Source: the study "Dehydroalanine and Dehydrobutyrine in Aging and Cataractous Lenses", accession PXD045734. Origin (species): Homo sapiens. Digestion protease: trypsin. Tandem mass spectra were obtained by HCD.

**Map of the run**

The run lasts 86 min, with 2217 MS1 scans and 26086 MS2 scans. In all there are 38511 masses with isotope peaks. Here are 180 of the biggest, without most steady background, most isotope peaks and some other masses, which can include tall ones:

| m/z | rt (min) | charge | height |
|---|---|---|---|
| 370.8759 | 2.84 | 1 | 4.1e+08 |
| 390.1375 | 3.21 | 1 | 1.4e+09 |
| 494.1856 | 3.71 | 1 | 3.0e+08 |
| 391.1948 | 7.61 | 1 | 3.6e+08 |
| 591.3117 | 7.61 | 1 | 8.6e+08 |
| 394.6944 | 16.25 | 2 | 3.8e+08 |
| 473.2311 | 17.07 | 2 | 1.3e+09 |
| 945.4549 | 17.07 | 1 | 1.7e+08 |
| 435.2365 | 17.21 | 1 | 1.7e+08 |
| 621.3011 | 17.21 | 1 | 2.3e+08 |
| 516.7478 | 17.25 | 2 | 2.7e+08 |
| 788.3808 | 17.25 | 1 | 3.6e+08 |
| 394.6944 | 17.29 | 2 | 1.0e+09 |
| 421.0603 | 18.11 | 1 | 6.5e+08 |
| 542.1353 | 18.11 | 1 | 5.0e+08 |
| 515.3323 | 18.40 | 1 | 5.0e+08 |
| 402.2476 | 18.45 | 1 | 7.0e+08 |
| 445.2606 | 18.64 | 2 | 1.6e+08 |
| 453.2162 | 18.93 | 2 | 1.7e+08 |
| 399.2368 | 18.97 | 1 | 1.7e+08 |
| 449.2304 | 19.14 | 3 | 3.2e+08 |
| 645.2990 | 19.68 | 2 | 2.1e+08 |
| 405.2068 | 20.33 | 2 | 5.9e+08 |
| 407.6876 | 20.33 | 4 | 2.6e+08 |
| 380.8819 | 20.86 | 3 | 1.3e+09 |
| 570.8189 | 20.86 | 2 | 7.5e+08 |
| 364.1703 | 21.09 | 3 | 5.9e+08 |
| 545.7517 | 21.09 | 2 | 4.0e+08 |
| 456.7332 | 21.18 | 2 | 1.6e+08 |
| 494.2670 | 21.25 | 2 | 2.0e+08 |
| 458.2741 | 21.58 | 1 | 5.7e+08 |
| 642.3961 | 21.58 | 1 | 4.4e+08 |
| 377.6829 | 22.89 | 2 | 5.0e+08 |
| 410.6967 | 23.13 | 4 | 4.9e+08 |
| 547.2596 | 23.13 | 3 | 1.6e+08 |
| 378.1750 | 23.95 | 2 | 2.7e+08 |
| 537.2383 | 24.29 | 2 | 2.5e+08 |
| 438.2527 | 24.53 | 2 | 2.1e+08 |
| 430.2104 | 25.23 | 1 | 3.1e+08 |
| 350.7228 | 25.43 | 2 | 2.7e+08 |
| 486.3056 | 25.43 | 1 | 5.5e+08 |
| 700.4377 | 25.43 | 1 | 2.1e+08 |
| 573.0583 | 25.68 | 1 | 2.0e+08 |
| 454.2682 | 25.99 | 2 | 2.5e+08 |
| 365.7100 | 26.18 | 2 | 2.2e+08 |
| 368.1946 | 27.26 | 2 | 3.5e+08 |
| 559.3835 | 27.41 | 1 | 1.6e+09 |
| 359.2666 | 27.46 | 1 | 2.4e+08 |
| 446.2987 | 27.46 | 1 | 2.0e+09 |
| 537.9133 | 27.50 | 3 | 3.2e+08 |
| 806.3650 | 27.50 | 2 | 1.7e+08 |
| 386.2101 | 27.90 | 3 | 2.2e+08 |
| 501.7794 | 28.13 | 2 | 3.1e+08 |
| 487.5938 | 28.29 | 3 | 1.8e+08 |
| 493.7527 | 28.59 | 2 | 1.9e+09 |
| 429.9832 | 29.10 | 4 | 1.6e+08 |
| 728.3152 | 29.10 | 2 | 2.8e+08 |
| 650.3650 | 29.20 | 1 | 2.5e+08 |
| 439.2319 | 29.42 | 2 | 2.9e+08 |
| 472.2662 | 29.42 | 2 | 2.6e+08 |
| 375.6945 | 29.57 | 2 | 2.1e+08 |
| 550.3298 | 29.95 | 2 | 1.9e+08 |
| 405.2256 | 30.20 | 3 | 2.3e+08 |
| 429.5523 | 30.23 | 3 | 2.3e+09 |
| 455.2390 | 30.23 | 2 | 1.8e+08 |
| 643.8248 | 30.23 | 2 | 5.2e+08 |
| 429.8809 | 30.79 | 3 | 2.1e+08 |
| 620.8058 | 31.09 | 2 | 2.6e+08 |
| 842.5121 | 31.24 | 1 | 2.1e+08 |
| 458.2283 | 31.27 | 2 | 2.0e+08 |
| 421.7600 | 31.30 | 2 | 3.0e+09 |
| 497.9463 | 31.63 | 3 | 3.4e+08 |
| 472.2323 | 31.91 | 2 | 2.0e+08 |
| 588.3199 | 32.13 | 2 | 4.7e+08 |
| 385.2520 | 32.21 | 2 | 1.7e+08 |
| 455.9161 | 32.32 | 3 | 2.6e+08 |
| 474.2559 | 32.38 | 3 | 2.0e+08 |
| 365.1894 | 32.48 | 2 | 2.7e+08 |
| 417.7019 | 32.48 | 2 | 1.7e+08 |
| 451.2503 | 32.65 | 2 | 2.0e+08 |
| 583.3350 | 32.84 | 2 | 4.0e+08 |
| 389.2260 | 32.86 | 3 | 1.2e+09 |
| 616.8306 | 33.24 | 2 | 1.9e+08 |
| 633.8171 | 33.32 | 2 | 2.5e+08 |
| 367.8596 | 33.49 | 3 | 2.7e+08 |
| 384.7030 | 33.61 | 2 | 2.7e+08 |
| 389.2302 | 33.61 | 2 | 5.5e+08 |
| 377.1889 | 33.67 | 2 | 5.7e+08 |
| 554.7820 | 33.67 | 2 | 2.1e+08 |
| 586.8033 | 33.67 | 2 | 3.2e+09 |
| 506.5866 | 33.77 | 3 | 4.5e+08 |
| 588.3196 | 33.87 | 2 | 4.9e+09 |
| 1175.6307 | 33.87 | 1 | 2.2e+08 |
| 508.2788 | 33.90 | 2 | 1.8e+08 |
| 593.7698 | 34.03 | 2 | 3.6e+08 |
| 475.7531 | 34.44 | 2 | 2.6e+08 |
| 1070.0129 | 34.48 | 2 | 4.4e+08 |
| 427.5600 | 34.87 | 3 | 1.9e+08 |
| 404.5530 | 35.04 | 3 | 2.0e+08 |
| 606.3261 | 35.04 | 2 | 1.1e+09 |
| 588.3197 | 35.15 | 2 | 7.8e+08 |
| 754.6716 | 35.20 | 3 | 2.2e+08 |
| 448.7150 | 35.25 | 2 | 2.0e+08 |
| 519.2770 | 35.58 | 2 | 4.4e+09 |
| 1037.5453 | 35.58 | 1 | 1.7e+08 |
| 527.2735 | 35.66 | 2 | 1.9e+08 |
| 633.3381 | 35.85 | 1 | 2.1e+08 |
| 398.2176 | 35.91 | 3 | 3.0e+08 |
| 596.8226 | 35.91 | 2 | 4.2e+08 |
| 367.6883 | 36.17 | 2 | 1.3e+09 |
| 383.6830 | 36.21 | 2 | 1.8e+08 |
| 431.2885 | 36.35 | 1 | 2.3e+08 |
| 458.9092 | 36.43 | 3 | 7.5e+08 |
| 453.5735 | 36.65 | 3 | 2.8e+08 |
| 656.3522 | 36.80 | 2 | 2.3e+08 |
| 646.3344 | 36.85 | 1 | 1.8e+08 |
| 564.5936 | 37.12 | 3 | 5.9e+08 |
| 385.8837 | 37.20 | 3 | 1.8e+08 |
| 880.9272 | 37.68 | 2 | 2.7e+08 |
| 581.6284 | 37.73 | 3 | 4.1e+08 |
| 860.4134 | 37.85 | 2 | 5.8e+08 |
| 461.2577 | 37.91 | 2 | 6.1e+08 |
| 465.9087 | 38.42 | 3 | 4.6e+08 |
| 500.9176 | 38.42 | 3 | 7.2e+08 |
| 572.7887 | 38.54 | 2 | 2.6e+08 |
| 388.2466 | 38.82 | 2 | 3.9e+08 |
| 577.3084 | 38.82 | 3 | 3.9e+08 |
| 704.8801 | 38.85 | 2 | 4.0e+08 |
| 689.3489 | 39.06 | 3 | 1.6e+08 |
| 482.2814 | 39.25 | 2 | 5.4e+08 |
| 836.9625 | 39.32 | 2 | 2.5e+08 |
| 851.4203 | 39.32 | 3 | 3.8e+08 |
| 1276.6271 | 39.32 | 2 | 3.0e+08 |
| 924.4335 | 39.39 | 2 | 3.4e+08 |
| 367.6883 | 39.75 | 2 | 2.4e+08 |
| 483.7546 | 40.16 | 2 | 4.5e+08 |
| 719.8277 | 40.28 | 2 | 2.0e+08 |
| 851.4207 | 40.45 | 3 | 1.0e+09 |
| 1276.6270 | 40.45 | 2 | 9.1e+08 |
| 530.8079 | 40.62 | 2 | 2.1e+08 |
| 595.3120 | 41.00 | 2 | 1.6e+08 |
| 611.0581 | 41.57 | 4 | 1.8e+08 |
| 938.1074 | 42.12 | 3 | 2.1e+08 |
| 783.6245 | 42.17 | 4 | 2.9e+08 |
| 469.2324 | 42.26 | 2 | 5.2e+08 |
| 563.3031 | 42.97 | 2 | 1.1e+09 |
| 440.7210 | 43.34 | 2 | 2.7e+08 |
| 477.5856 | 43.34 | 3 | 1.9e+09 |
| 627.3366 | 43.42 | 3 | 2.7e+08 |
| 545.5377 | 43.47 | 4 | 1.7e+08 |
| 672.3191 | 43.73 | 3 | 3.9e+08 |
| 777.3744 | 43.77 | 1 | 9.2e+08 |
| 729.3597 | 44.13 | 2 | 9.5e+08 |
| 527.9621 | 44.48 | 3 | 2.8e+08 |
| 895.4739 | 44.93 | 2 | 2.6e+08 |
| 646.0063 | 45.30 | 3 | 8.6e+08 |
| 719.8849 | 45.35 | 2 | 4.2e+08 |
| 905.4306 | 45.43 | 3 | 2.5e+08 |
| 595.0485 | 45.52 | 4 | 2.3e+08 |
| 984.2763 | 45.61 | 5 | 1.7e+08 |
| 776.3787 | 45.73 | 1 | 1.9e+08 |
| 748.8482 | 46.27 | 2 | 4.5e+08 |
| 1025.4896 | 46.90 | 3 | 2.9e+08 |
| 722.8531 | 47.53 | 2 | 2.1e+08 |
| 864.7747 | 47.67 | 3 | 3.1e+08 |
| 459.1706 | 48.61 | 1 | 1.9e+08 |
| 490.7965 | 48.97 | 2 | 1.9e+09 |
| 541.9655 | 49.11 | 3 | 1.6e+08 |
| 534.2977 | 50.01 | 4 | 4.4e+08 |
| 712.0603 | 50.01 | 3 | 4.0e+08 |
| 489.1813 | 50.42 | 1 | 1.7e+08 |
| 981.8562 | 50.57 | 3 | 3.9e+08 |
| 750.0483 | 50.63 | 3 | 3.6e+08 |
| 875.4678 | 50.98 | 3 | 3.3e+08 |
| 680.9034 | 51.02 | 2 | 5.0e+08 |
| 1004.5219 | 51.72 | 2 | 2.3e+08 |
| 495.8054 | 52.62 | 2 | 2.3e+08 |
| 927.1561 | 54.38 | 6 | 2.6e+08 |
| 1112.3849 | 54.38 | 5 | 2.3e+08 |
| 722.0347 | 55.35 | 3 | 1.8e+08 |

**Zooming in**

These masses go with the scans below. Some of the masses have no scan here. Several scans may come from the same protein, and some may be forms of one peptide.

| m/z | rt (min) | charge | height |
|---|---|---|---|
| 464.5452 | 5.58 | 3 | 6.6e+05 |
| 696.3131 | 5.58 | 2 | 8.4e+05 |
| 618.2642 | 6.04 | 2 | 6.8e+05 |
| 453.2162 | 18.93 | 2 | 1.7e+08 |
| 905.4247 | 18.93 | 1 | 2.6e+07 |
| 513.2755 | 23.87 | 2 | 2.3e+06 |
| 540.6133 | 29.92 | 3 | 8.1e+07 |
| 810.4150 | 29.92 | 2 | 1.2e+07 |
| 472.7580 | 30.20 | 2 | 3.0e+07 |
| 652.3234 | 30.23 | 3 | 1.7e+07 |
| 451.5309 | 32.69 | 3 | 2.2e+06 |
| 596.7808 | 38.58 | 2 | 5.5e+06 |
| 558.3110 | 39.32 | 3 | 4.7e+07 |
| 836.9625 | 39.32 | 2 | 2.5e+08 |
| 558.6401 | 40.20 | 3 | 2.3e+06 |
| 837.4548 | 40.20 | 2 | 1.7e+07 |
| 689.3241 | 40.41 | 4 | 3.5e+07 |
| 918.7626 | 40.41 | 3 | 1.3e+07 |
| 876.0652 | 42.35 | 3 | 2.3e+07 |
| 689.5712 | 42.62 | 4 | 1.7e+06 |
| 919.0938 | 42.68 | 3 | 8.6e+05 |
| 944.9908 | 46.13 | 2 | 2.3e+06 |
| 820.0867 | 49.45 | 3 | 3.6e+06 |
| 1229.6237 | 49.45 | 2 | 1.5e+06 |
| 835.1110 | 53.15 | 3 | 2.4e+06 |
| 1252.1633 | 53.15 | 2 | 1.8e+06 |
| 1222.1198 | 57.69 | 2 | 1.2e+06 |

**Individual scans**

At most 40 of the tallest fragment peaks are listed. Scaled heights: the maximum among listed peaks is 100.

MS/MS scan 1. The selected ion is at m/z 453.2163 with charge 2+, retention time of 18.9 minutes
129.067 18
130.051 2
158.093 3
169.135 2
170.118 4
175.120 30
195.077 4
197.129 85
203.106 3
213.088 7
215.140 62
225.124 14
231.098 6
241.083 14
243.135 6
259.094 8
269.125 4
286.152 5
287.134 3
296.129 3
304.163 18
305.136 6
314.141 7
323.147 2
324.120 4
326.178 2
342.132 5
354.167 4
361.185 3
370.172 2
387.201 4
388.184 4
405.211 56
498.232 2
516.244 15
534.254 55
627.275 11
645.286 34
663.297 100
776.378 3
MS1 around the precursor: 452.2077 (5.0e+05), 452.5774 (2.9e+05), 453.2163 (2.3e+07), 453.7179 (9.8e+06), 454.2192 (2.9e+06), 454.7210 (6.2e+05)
Candidate: EIEETER
Conf.: 99%
Protein: Filensin (BFSP1, Q12934)
Matched peaks: 158.093 is y_1-NH3; 175.120 is y_1; 213.088 is int. ET-H2O; 215.140 is a_2; 225.124 is b_2-H2O; 231.098 is int. ET; 241.083 is int. EE-H2O; 243.135 is b_2; 259.094 is int. EE; 286.152 is y_2-H2O; 287.134 is y_2-NH3; 304.163 is y_2; 323.147 is y_5-H2O++; 354.167 is b_3-H2O; 387.201 is y_3-H2O; 388.184 is y_3-NH3; 405.211 is y_3; 516.244 is y_4-H2O; 534.254 is y_4; 645.286 is y_5-H2O; 663.297 is y_5; 776.378 is y_6

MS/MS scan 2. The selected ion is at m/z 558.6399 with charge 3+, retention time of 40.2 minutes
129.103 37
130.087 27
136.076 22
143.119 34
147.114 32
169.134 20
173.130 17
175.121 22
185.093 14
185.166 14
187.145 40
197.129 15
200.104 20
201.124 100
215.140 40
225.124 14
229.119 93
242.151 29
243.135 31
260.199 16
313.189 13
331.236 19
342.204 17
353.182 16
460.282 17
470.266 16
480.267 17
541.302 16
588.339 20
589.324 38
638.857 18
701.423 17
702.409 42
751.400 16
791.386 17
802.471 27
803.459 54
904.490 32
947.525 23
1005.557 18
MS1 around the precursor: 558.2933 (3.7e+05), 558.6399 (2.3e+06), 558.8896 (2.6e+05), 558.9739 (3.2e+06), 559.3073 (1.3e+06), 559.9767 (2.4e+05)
Candidate: VELQAQTTTLEQ(deam)AIK
Conf.: 99%
Protein: Filensin (BFSP1, Q12934)
Matched peaks: 129.103 is y_1-H2O; 130.087 is y_1-NH3; 147.114 is y_1; 187.145 is int. TL-CO; 197.129 is int. TL-H2O; 200.104 is int. QA; 201.124 is a_2; 215.140 is int. TL; 225.124 is int. EL-H2O; 229.119 is b_2; 242.151 is int. LQ; 243.135 is int. EL; 260.199 is y_2; 313.189 is int. LQA; 331.236 is y_3; 342.204 is b_3; 460.282 is y_4; 470.266 is b_4; 541.302 is b_5; 589.324 is y_5; 702.409 is y_6; 803.459 is y_7; 1005.557 is y_9

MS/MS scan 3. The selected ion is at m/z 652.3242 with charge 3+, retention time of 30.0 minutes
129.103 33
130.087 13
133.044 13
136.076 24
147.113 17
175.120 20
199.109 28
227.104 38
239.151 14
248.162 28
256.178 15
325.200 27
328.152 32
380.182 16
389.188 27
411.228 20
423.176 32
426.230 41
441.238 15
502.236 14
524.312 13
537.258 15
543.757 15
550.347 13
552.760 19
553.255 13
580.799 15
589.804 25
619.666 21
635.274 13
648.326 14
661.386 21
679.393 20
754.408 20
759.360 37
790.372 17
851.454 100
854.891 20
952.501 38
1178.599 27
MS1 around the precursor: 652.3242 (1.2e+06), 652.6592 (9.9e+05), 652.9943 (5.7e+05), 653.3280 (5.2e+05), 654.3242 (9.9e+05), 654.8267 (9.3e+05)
Candidate: VRS(ph)PKEPETPTELYTK
Conf.: 99%
Protein: Filensin (BFSP1, Q12934)
Matched peaks: 129.103 is y_1-H2O; 130.087 is y_1-NH3; 136.076 is imm(Y); 147.113 is y_1; 199.109 is int. TP; 227.104 is int. EP; 239.151 is b_2-NH3; 248.162 is y_2; 256.178 is b_2; 325.200 is b_3-H3PO4; 328.152 is int. PET; 380.182 is b_6-H2O++; 389.188 is b_6++; 411.228 is y_3; 423.176 is b_3; 426.230 is y_7++; 441.238 is int. PTEL; 502.236 is b_8++; 524.312 is y_4; 543.757 is b_9-H2O++; 550.347 is b_5-H3PO4; 552.760 is b_9++; 580.799 is y_10-H2O++; 589.804 is y_10++; 619.666 is precursor-H3PO4+++; 648.326 is b_5; 679.393 is b_6-H3PO4; 754.408 is y_6; 759.360 is b_6-H2O; 851.454 is y_7; 952.501 is y_8; 1178.599 is y_10

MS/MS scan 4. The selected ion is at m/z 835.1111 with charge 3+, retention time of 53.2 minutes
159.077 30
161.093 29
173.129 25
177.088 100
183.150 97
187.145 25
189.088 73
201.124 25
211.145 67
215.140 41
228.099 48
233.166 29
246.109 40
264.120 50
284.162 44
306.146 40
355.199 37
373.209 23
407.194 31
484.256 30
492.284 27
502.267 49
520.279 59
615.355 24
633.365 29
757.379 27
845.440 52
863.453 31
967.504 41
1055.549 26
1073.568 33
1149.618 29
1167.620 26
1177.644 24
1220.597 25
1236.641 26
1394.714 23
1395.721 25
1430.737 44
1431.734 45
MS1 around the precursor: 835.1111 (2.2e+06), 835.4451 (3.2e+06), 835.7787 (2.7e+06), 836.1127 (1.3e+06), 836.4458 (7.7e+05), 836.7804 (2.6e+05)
Candidate: LTSAFIETPIPLFTQSHGVSLSTG
Conf.: 90%
Protein: Filensin (BFSP1, Q12934)
Matched peaks: 159.077 is y_2-H2O; 161.093 is int. TS-CO; 173.129 is int. SL-CO; 177.088 is y_2; 183.150 is int. PI-CO; 187.145 is a_2; 189.088 is int. TS; 201.124 is int. SL; 211.145 is int. PI; 215.140 is b_2; 246.109 is y_3-H2O; 264.120 is y_3; 284.162 is b_3-H2O; 306.146 is int. SAF; 355.199 is b_4-H2O; 373.209 is b_4; 407.194 is int. TSAF; 492.284 is a_5; 502.267 is b_5-H2O; 520.279 is b_5; 615.355 is b_6-H2O; 633.365 is b_6; 757.379 is y_8; 845.440 is b_8-H2O; 863.453 is b_8; 1055.549 is b_20-NH3++; 1220.597 is y_12; 1430.737 is y_14; 1431.734 is y_14 iso1

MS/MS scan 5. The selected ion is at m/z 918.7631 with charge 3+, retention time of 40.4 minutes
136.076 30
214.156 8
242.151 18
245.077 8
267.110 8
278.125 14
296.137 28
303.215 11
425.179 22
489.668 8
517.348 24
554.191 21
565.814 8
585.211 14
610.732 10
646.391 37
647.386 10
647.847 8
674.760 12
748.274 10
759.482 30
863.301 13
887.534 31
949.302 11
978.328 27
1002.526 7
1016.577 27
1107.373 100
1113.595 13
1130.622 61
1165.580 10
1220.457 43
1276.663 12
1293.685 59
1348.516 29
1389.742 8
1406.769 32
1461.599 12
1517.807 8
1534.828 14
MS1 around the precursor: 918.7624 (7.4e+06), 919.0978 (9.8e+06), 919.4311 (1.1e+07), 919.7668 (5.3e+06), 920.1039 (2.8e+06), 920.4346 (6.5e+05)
Candidate: SAHEC(cam)YDDEIQLYNEQIETLRK
Conf.: 99%
Protein: Filensin (BFSP1, Q12934)
Matched peaks: 136.076 is imm(Y); 214.156 is int. IQ-CO; 242.151 is int. IQ; 245.077 is int. DE; 267.110 is int. HE; 278.125 is b_3-H2O; 296.137 is b_3; 303.215 is y_2; 425.179 is b_4; 489.668 is b_8++; 517.348 is y_4; 554.191 is b_9++; 565.814 is y_9++; 585.211 is b_5; 610.732 is b_10++; 646.391 is y_5; 674.760 is b_11++; 748.274 is b_6; 759.482 is y_6; 863.301 is b_7; 887.534 is y_7; 978.328 is b_8; 1016.577 is y_8; 1107.373 is b_9; 1113.595 is y_9-NH3; 1130.622 is y_9; 1220.457 is b_10; 1276.663 is y_10-NH3; 1293.685 is y_10; 1348.516 is b_11; 1389.742 is y_11-NH3; 1406.769 is y_11; 1461.599 is b_12; 1517.807 is y_12-NH3; 1534.828 is y_12

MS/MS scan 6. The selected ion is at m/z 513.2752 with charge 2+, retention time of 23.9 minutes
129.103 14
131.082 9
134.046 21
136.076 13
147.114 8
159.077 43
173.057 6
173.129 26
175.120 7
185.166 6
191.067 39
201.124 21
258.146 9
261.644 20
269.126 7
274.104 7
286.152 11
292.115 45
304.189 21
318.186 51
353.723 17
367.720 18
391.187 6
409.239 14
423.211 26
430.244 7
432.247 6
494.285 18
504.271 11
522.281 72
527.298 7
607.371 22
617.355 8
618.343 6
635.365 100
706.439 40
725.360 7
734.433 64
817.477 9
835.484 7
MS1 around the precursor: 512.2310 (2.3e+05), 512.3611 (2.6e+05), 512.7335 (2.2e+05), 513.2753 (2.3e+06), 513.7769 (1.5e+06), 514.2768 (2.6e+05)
Candidate: ERHVLVTGD
Conf.: 99%
Protein: Filensin (BFSP1, Q12934)
Matched peaks: 131.082 is int. TG-CO; 134.046 is y_1; 159.077 is int. TG; 173.057 is y_2-H2O; 173.129 is int. VT-CO; 191.067 is y_2; 201.124 is int. VT; 258.146 is int. VTG; 261.644 is b_4++; 269.126 is b_2-NH3; 274.104 is y_3-H2O; 286.152 is b_2; 292.115 is y_3; 318.186 is b_5++; 367.720 is b_6++; 391.187 is y_4; 409.239 is b_7-H2O++; 423.211 is b_3; 494.285 is a_4; 504.271 is y_5; 522.281 is b_4; 607.371 is a_5; 617.355 is b_5-H2O; 618.343 is b_5-NH3; 635.365 is b_5; 706.439 is a_6; 734.433 is b_6; 817.477 is b_7-H2O; 835.484 is b_7

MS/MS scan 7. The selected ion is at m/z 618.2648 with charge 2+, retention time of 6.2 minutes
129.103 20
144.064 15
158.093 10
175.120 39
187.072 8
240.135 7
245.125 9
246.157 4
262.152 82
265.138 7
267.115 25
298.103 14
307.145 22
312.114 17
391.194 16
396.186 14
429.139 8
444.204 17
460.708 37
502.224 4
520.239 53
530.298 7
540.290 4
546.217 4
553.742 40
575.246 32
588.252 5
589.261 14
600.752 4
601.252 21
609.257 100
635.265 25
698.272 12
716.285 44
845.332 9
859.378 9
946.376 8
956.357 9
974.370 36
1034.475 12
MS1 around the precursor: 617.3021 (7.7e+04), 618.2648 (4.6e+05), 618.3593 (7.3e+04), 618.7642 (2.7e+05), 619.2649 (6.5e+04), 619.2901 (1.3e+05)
Candidate: EGEERDEESR
Conf.: 99%
Protein: Filensin (BFSP1, Q12934)
Matched peaks: 158.093 is y_1-NH3; 175.120 is y_1; 187.072 is b_2; 245.125 is y_2-NH3; 262.152 is y_2; 298.103 is b_3-H2O; 391.194 is y_3; 396.186 is y_6++; 460.708 is y_7++; 502.224 is y_4-H2O; 520.239 is y_4; 553.742 is y_9++; 609.257 is precursor-H2O++; 635.265 is y_5; 698.272 is b_6-H2O; 716.285 is b_6; 845.332 is b_7; 946.376 is a_8; 956.357 is b_8-H2O; 974.370 is b_8

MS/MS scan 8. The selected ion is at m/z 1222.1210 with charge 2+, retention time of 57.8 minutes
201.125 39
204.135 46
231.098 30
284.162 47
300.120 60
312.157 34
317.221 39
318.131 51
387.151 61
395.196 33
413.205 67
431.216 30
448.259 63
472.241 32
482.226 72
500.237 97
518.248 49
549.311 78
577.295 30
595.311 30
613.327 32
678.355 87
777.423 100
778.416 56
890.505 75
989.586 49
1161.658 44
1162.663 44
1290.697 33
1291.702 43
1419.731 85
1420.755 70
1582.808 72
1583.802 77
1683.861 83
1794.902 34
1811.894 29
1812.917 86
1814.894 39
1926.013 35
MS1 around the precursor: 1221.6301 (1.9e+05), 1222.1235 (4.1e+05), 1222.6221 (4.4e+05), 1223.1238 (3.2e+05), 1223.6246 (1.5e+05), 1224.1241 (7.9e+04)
Candidate: ISTESIQTYEETAVIVETMIGK at M+1
Conf.: 45%
Other candidates: ISTESIQ(deam)TYEETAVIVETMIGK, probability 45%
A deamidated peptide is hard to tell from a heavier isotope of the unmodified one.
Protein: Filensin (BFSP1, Q12934)
Matched peaks (first sequence): 201.125 is b_2; 204.135 is y_2; 231.098 is int. TE; 284.162 is b_3-H2O; 300.120 is int. STE-H2O; 317.221 is y_3; 318.131 is int. STE; 413.205 is b_4-H2O; 431.216 is b_4; 448.259 is y_4; 500.237 is b_5-H2O; 518.248 is b_5; 549.311 is y_5; 613.327 is b_6-H2O; 678.355 is y_6; 777.423 is y_7; 890.505 is y_8; 989.586 is y_9; 1161.658 is y_11; 1162.663 is y_11 iso1; 1290.697 is y_12; 1291.702 is y_12 iso1; 1419.731 is y_13; 1582.808 is y_14; 1583.802 is y_14 iso1; 1683.861 is y_15; 1794.902 is y_16-NH3

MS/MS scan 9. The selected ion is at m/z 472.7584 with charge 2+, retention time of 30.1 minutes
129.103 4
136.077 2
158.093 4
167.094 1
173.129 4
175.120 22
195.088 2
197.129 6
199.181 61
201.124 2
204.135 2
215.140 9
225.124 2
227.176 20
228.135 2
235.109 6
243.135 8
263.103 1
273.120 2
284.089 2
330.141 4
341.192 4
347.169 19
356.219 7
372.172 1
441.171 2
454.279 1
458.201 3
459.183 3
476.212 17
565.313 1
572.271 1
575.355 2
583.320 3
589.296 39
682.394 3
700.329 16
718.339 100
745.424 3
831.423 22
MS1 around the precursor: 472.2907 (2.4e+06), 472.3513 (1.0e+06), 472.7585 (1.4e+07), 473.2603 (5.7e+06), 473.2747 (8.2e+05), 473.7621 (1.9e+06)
Candidate: IIEIEGN(deam)R
Conf.: 99%
Protein: Filensin (BFSP1, Q12934)
Matched peaks: 158.093 is y_1-NH3; 175.120 is y_1; 199.181 is a_2; 215.140 is int. IE-CO; 225.124 is int. IE-H2O; 227.176 is b_2; 243.135 is int. IE; 273.120 is y_2-NH3; 330.141 is y_3-NH3; 347.169 is y_3; 356.219 is b_3; 458.201 is y_4-H2O; 459.183 is y_4-NH3; 476.212 is y_4; 572.271 is y_5-NH3; 589.296 is y_5; 700.329 is y_6-H2O; 718.339 is y_6; 831.423 is y_7

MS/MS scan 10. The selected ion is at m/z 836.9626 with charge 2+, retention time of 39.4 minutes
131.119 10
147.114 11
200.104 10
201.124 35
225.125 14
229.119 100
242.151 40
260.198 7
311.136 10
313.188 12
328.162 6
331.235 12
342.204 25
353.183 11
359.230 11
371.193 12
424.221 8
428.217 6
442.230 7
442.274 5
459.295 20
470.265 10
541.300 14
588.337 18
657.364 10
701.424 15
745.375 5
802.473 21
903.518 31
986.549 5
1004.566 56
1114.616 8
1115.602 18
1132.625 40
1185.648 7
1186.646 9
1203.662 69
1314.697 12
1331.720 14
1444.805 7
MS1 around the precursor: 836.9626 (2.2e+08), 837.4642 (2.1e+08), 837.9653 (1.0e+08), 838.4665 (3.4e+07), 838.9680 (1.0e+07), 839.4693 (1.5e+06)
Compared with scan 2, the neutral mass is about 0.99 Da lighter. Recurring here: scan 2's b_2, b_3, b_4, b_5, y_1, y_2 and y_3. Shifted by that mass: that scan's y_4 to 459.295, y_5 to 588.337, y_6 to 701.424, y_7 to 802.473, y_9 to 1004.566.
Candidate: VELQAQTTTLEQAIK
Conf.: 99%
Protein: Filensin (BFSP1, Q12934)
Matched peaks: 147.114 is y_1; 200.104 is int. QA; 201.124 is a_2; 229.119 is b_2; 242.151 is int. LQ; 260.198 is y_2; 313.188 is int. LQA; 328.162 is int. QAQ; 331.235 is y_3; 342.204 is b_3; 353.183 is int. ELQ-H2O; 371.193 is int. ELQ; 442.230 is int. ELQA; 459.295 is y_4; 470.265 is b_4; 541.300 is b_5; 588.337 is y_5; 657.364 is y_12-H2O++; 701.424 is y_6; 802.473 is y_7; 903.518 is y_8; 986.549 is y_9-H2O; 1004.566 is y_9; 1114.616 is y_10-H2O; 1115.602 is y_10-NH3; 1132.625 is y_10; 1185.648 is y_11-H2O; 1186.646 is y_11-NH3; 1203.662 is y_11; 1314.697 is y_12-NH3; 1331.720 is y_12; 1444.805 is y_13

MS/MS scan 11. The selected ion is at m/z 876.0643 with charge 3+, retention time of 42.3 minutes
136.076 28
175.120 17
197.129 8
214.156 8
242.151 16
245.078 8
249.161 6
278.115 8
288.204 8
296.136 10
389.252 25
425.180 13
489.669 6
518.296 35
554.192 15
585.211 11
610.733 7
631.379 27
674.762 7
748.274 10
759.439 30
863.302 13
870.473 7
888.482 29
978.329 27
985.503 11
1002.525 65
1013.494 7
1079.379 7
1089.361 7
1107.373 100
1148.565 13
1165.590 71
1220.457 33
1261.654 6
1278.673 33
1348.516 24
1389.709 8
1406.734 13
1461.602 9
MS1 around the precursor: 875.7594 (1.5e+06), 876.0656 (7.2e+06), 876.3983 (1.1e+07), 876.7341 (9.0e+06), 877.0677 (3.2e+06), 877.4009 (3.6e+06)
Against scan 5, this peptide measures about 128.10 Da lighter. Shared peaks include that scan's b_8++, b_9, b_9++, b_10, b_10++, b_11, b_11++ and b_12. Moved by the same mass: scan 5's y_2 to 175.120 (y_1 here), y_4 to 389.252 (y_3 here), y_5 to 518.296 (y_4 here), y_6 to 631.379 (y_5 here), y_7 to 759.439 (y_6 here).
Candidate: SAHEC(cam)YDDEIQLYNEQIETLR
Conf.: 99%
Protein: Filensin (BFSP1, Q12934)
Matched peaks: 136.076 is imm(Y); 175.120 is y_1; 214.156 is int. IQ-CO; 242.151 is int. IQ; 245.078 is int. DE; 278.115 is int. YN; 288.204 is y_2; 296.136 is b_3; 389.252 is y_3; 425.180 is b_4; 489.669 is b_8++; 518.296 is y_4; 554.192 is b_9++; 585.211 is b_5; 610.733 is b_10++; 631.379 is y_5; 674.762 is b_11++; 748.274 is b_6; 759.439 is y_6; 863.302 is b_7; 870.473 is y_7-H2O; 888.482 is y_7; 978.329 is b_8; 985.503 is y_8-NH3; 1002.525 is y_8; 1079.379 is a_9; 1089.361 is b_9-H2O; 1107.373 is b_9; 1148.565 is y_9-NH3; 1165.590 is y_9; 1220.457 is b_10; 1261.654 is y_10-NH3; 1278.673 is y_10; 1348.516 is b_11; 1389.709 is y_11-NH3; 1406.734 is y_11; 1461.602 is b_12

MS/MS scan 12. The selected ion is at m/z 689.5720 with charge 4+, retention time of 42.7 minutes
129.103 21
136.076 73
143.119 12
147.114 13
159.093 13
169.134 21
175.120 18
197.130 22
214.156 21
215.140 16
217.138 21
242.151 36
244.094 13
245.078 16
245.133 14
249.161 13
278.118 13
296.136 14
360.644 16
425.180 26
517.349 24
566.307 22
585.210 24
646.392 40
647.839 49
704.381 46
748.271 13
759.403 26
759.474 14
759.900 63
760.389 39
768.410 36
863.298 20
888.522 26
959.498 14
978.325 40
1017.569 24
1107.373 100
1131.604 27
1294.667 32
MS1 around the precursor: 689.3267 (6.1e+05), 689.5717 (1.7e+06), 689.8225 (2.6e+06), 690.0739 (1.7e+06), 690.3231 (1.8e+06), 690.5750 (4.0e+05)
Relative to scan 5, the neutral mass is about 0.99 Da heavier. Recurring here: that scan's b_5, b_6, b_7, b_8, b_9, y_4, y_5 and y_6. Moved by the same mass, divided by the ion's charge: scan 5's y_7 to 888.522, y_8 to 1017.569, y_9 to 1131.604, y_9++ to 566.307, y_10 to 1294.667.
Candidate: SAHEC(cam)YDDEIQLYNEQ(deam)IETLRK
Conf.: 95%
Protein: Filensin (BFSP1, Q12934)
Matched peaks: 129.103 is y_1-H2O; 136.076 is imm(Y); 147.114 is y_1; 197.130 is int. TL-H2O; 214.156 is int. IQ-CO; 215.140 is int. TL; 242.151 is int. IQ; 244.094 is int. NE; 245.078 is int. DE; 296.136 is b_3; 425.180 is b_4; 517.349 is y_4; 566.307 is y_9++; 585.210 is b_5; 646.392 is y_5; 647.839 is y_10++; 704.381 is y_11++; 748.271 is b_6; 759.403 is y_12-H2O++; 759.474 is y_6; 759.900 is y_12-NH3++; 768.410 is y_12++; 863.298 is b_7; 888.522 is y_7; 978.325 is b_8; 1017.569 is y_8; 1107.373 is b_9; 1131.604 is y_9; 1294.667 is y_10

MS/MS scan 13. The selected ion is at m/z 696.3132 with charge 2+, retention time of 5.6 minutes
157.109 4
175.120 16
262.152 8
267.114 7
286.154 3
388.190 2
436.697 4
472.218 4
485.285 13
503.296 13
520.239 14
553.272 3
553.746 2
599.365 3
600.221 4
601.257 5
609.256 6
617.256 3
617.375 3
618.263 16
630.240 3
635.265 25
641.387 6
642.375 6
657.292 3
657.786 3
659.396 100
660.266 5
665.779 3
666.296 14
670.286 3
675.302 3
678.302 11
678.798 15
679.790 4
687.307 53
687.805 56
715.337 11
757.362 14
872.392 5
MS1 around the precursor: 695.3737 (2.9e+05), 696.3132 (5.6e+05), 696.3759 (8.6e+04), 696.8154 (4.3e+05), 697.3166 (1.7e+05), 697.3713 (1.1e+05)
Against scan 7, this peptide measures about 156.10 Da heavier. Recurring here: that scan's y_1, y_2, y_4, y_5 and y_9++. Shifted by that mass: scan 7's b_6 to 872.392 (b_7 here).
Candidate: REGEERDEESR
Conf.: 99%
Protein: Filensin (BFSP1, Q12934)
Matched peaks: 157.109 is y_1-H2O; 175.120 is y_1; 262.152 is y_2; 286.154 is b_2; 436.697 is b_7++; 472.218 is b_4; 520.239 is y_4; 553.746 is y_9++; 601.257 is b_5; 609.256 is b_10++; 617.256 is y_5-H2O; 618.263 is y_10++; 635.265 is y_5; 687.307 is precursor-H2O++; 687.805 is precursor-NH3++; 757.362 is b_6; 872.392 is b_7

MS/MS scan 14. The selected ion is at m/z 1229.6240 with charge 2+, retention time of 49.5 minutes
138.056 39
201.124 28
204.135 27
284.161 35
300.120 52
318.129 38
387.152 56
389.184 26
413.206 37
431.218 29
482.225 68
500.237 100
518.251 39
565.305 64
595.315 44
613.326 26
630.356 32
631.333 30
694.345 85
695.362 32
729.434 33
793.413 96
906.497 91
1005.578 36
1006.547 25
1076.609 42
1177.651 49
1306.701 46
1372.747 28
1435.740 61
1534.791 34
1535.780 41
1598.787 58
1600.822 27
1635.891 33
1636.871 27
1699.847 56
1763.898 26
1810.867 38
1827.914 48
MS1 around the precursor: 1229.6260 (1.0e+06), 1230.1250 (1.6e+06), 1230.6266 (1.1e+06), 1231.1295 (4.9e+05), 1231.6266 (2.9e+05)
Candidate: ISTESIQTYEETAVIVETM(ox)IGK
Conf.: 99%
Protein: Filensin (BFSP1, Q12934)
Matched peaks: 201.124 is b_2; 204.135 is y_2; 284.161 is b_3-H2O; 300.120 is int. STE-H2O; 318.129 is int. STE; 413.206 is b_4-H2O; 431.218 is b_4; 500.237 is b_5-H2O; 518.251 is b_5; 565.305 is y_5; 613.326 is b_6-H2O; 631.333 is b_6; 694.345 is y_6; 793.413 is y_7; 906.497 is y_8; 1005.578 is y_9; 1076.609 is y_10; 1177.651 is y_11; 1306.701 is y_12; 1435.740 is y_13; 1598.787 is y_14; 1699.847 is y_15; 1810.867 is y_16-NH3; 1827.914 is y_16

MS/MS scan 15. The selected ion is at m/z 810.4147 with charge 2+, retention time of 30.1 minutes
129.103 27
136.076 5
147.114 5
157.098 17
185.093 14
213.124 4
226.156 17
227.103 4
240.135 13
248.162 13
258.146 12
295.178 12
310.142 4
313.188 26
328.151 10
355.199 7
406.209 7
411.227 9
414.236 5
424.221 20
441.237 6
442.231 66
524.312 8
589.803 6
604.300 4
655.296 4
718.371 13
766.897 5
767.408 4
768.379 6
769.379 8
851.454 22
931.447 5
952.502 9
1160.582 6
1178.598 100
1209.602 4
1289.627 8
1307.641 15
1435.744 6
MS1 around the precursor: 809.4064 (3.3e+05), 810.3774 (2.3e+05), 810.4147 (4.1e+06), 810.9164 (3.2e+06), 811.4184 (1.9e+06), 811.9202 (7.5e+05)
Compared with scan 3, this peptide measures about 335.14 Da lighter. Recurring here: that scan's y_1, y_2, y_3, y_4, y_7, y_8, y_10 and y_10++. Moved by the same mass: that scan's b_5 to 313.188 (b_3 here).
Candidate: SPKEPETPTELYTK
Conf.: 99%
Protein: Filensin (BFSP1, Q12934)
Matched peaks: 129.103 is y_1-H2O; 136.076 is imm(Y); 147.114 is y_1; 157.098 is a_2; 185.093 is b_2; 226.156 is int. PK; 227.103 is int. EP; 240.135 is int. KE-H2O; 248.162 is y_2; 258.146 is int. KE; 295.178 is b_3-H2O; 310.142 is int. PET-H2O; 313.188 is b_3; 328.151 is int. PET; 355.199 is int. PKE; 411.227 is y_3; 414.236 is a_4; 424.221 is b_4-H2O; 441.237 is int. PTEL; 442.231 is b_4; 524.312 is y_4; 589.803 is y_10++; 604.300 is int. PTELY; 655.296 is int. PETPTE; 718.371 is y_12++; 766.897 is y_13++; 769.379 is b_7; 851.454 is y_7; 952.502 is y_8; 1160.582 is y_10-H2O; 1178.598 is y_10; 1209.602 is b_11; 1289.627 is y_11-H2O; 1307.641 is y_11; 1435.744 is y_12

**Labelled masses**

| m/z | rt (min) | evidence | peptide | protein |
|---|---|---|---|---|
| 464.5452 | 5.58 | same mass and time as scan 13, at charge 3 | REGEERDEESR | BFSP1 |
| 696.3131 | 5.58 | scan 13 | REGEERDEESR | BFSP1 |
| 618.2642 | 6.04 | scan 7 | EGEERDEESR | BFSP1 |
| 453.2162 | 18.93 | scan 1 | EIEETER | BFSP1 |
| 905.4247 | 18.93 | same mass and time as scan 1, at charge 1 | EIEETER | BFSP1 |
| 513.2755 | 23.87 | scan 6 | ERHVLVTGD | BFSP1 |
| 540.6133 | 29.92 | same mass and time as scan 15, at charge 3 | SPKEPETPTELYTK | BFSP1 |
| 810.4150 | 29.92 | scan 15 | SPKEPETPTELYTK | BFSP1 |
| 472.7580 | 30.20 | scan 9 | IIEIEGN(deam)R | BFSP1 |
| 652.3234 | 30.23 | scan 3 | VRS(ph)PKEPETPTELYTK | BFSP1 |
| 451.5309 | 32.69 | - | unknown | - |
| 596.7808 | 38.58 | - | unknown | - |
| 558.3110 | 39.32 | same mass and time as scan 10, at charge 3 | VELQAQTTTLEQAIK | BFSP1 |
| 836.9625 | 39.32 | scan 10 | VELQAQTTTLEQAIK | BFSP1 |
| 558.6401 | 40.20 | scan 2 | VELQAQTTTLEQ(deam)AIK | BFSP1 |
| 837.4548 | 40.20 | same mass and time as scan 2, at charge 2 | VELQAQTTTLEQ(deam)AIK | BFSP1 |
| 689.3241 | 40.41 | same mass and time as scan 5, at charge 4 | SAHEC(cam)YDDEIQLYNEQIETLRK | BFSP1 |
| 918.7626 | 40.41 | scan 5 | SAHEC(cam)YDDEIQLYNEQIETLRK | BFSP1 |
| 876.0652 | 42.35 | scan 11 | SAHEC(cam)YDDEIQLYNEQIETLR | BFSP1 |
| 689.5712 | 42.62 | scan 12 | SAHEC(cam)YDDEIQLYNEQ(deam)IETLRK | BFSP1 |
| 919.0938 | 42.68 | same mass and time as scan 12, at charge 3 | SAHEC(cam)YDDEIQLYNEQ(deam)IETLRK | BFSP1 |
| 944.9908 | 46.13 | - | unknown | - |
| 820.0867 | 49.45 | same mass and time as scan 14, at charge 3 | ISTESIQTYEETAVIVETM(ox)IGK | BFSP1 |
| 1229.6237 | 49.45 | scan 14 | ISTESIQTYEETAVIVETM(ox)IGK | BFSP1 |
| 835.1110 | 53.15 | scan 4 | LTSAFIETPIPLFTQSHGVSLSTG | BFSP1 |
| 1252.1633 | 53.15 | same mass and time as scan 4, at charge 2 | LTSAFIETPIPLFTQSHGVSLSTG | BFSP1 |
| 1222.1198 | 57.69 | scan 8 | ISTESIQTYEETAVIVETMIGK at M+1 (uncertain) | BFSP1 |

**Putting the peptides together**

- Scans 1, 2, 3, 4, 5, 6, 7, 8, 9, 10, 11, 12, 13, 14 and 15: 12 peptides of Filensin (BFSP1, Q12934). These scans cover residues 240-283, 312-343, 452-476, 560-570 and 631-652 of its 665 residues.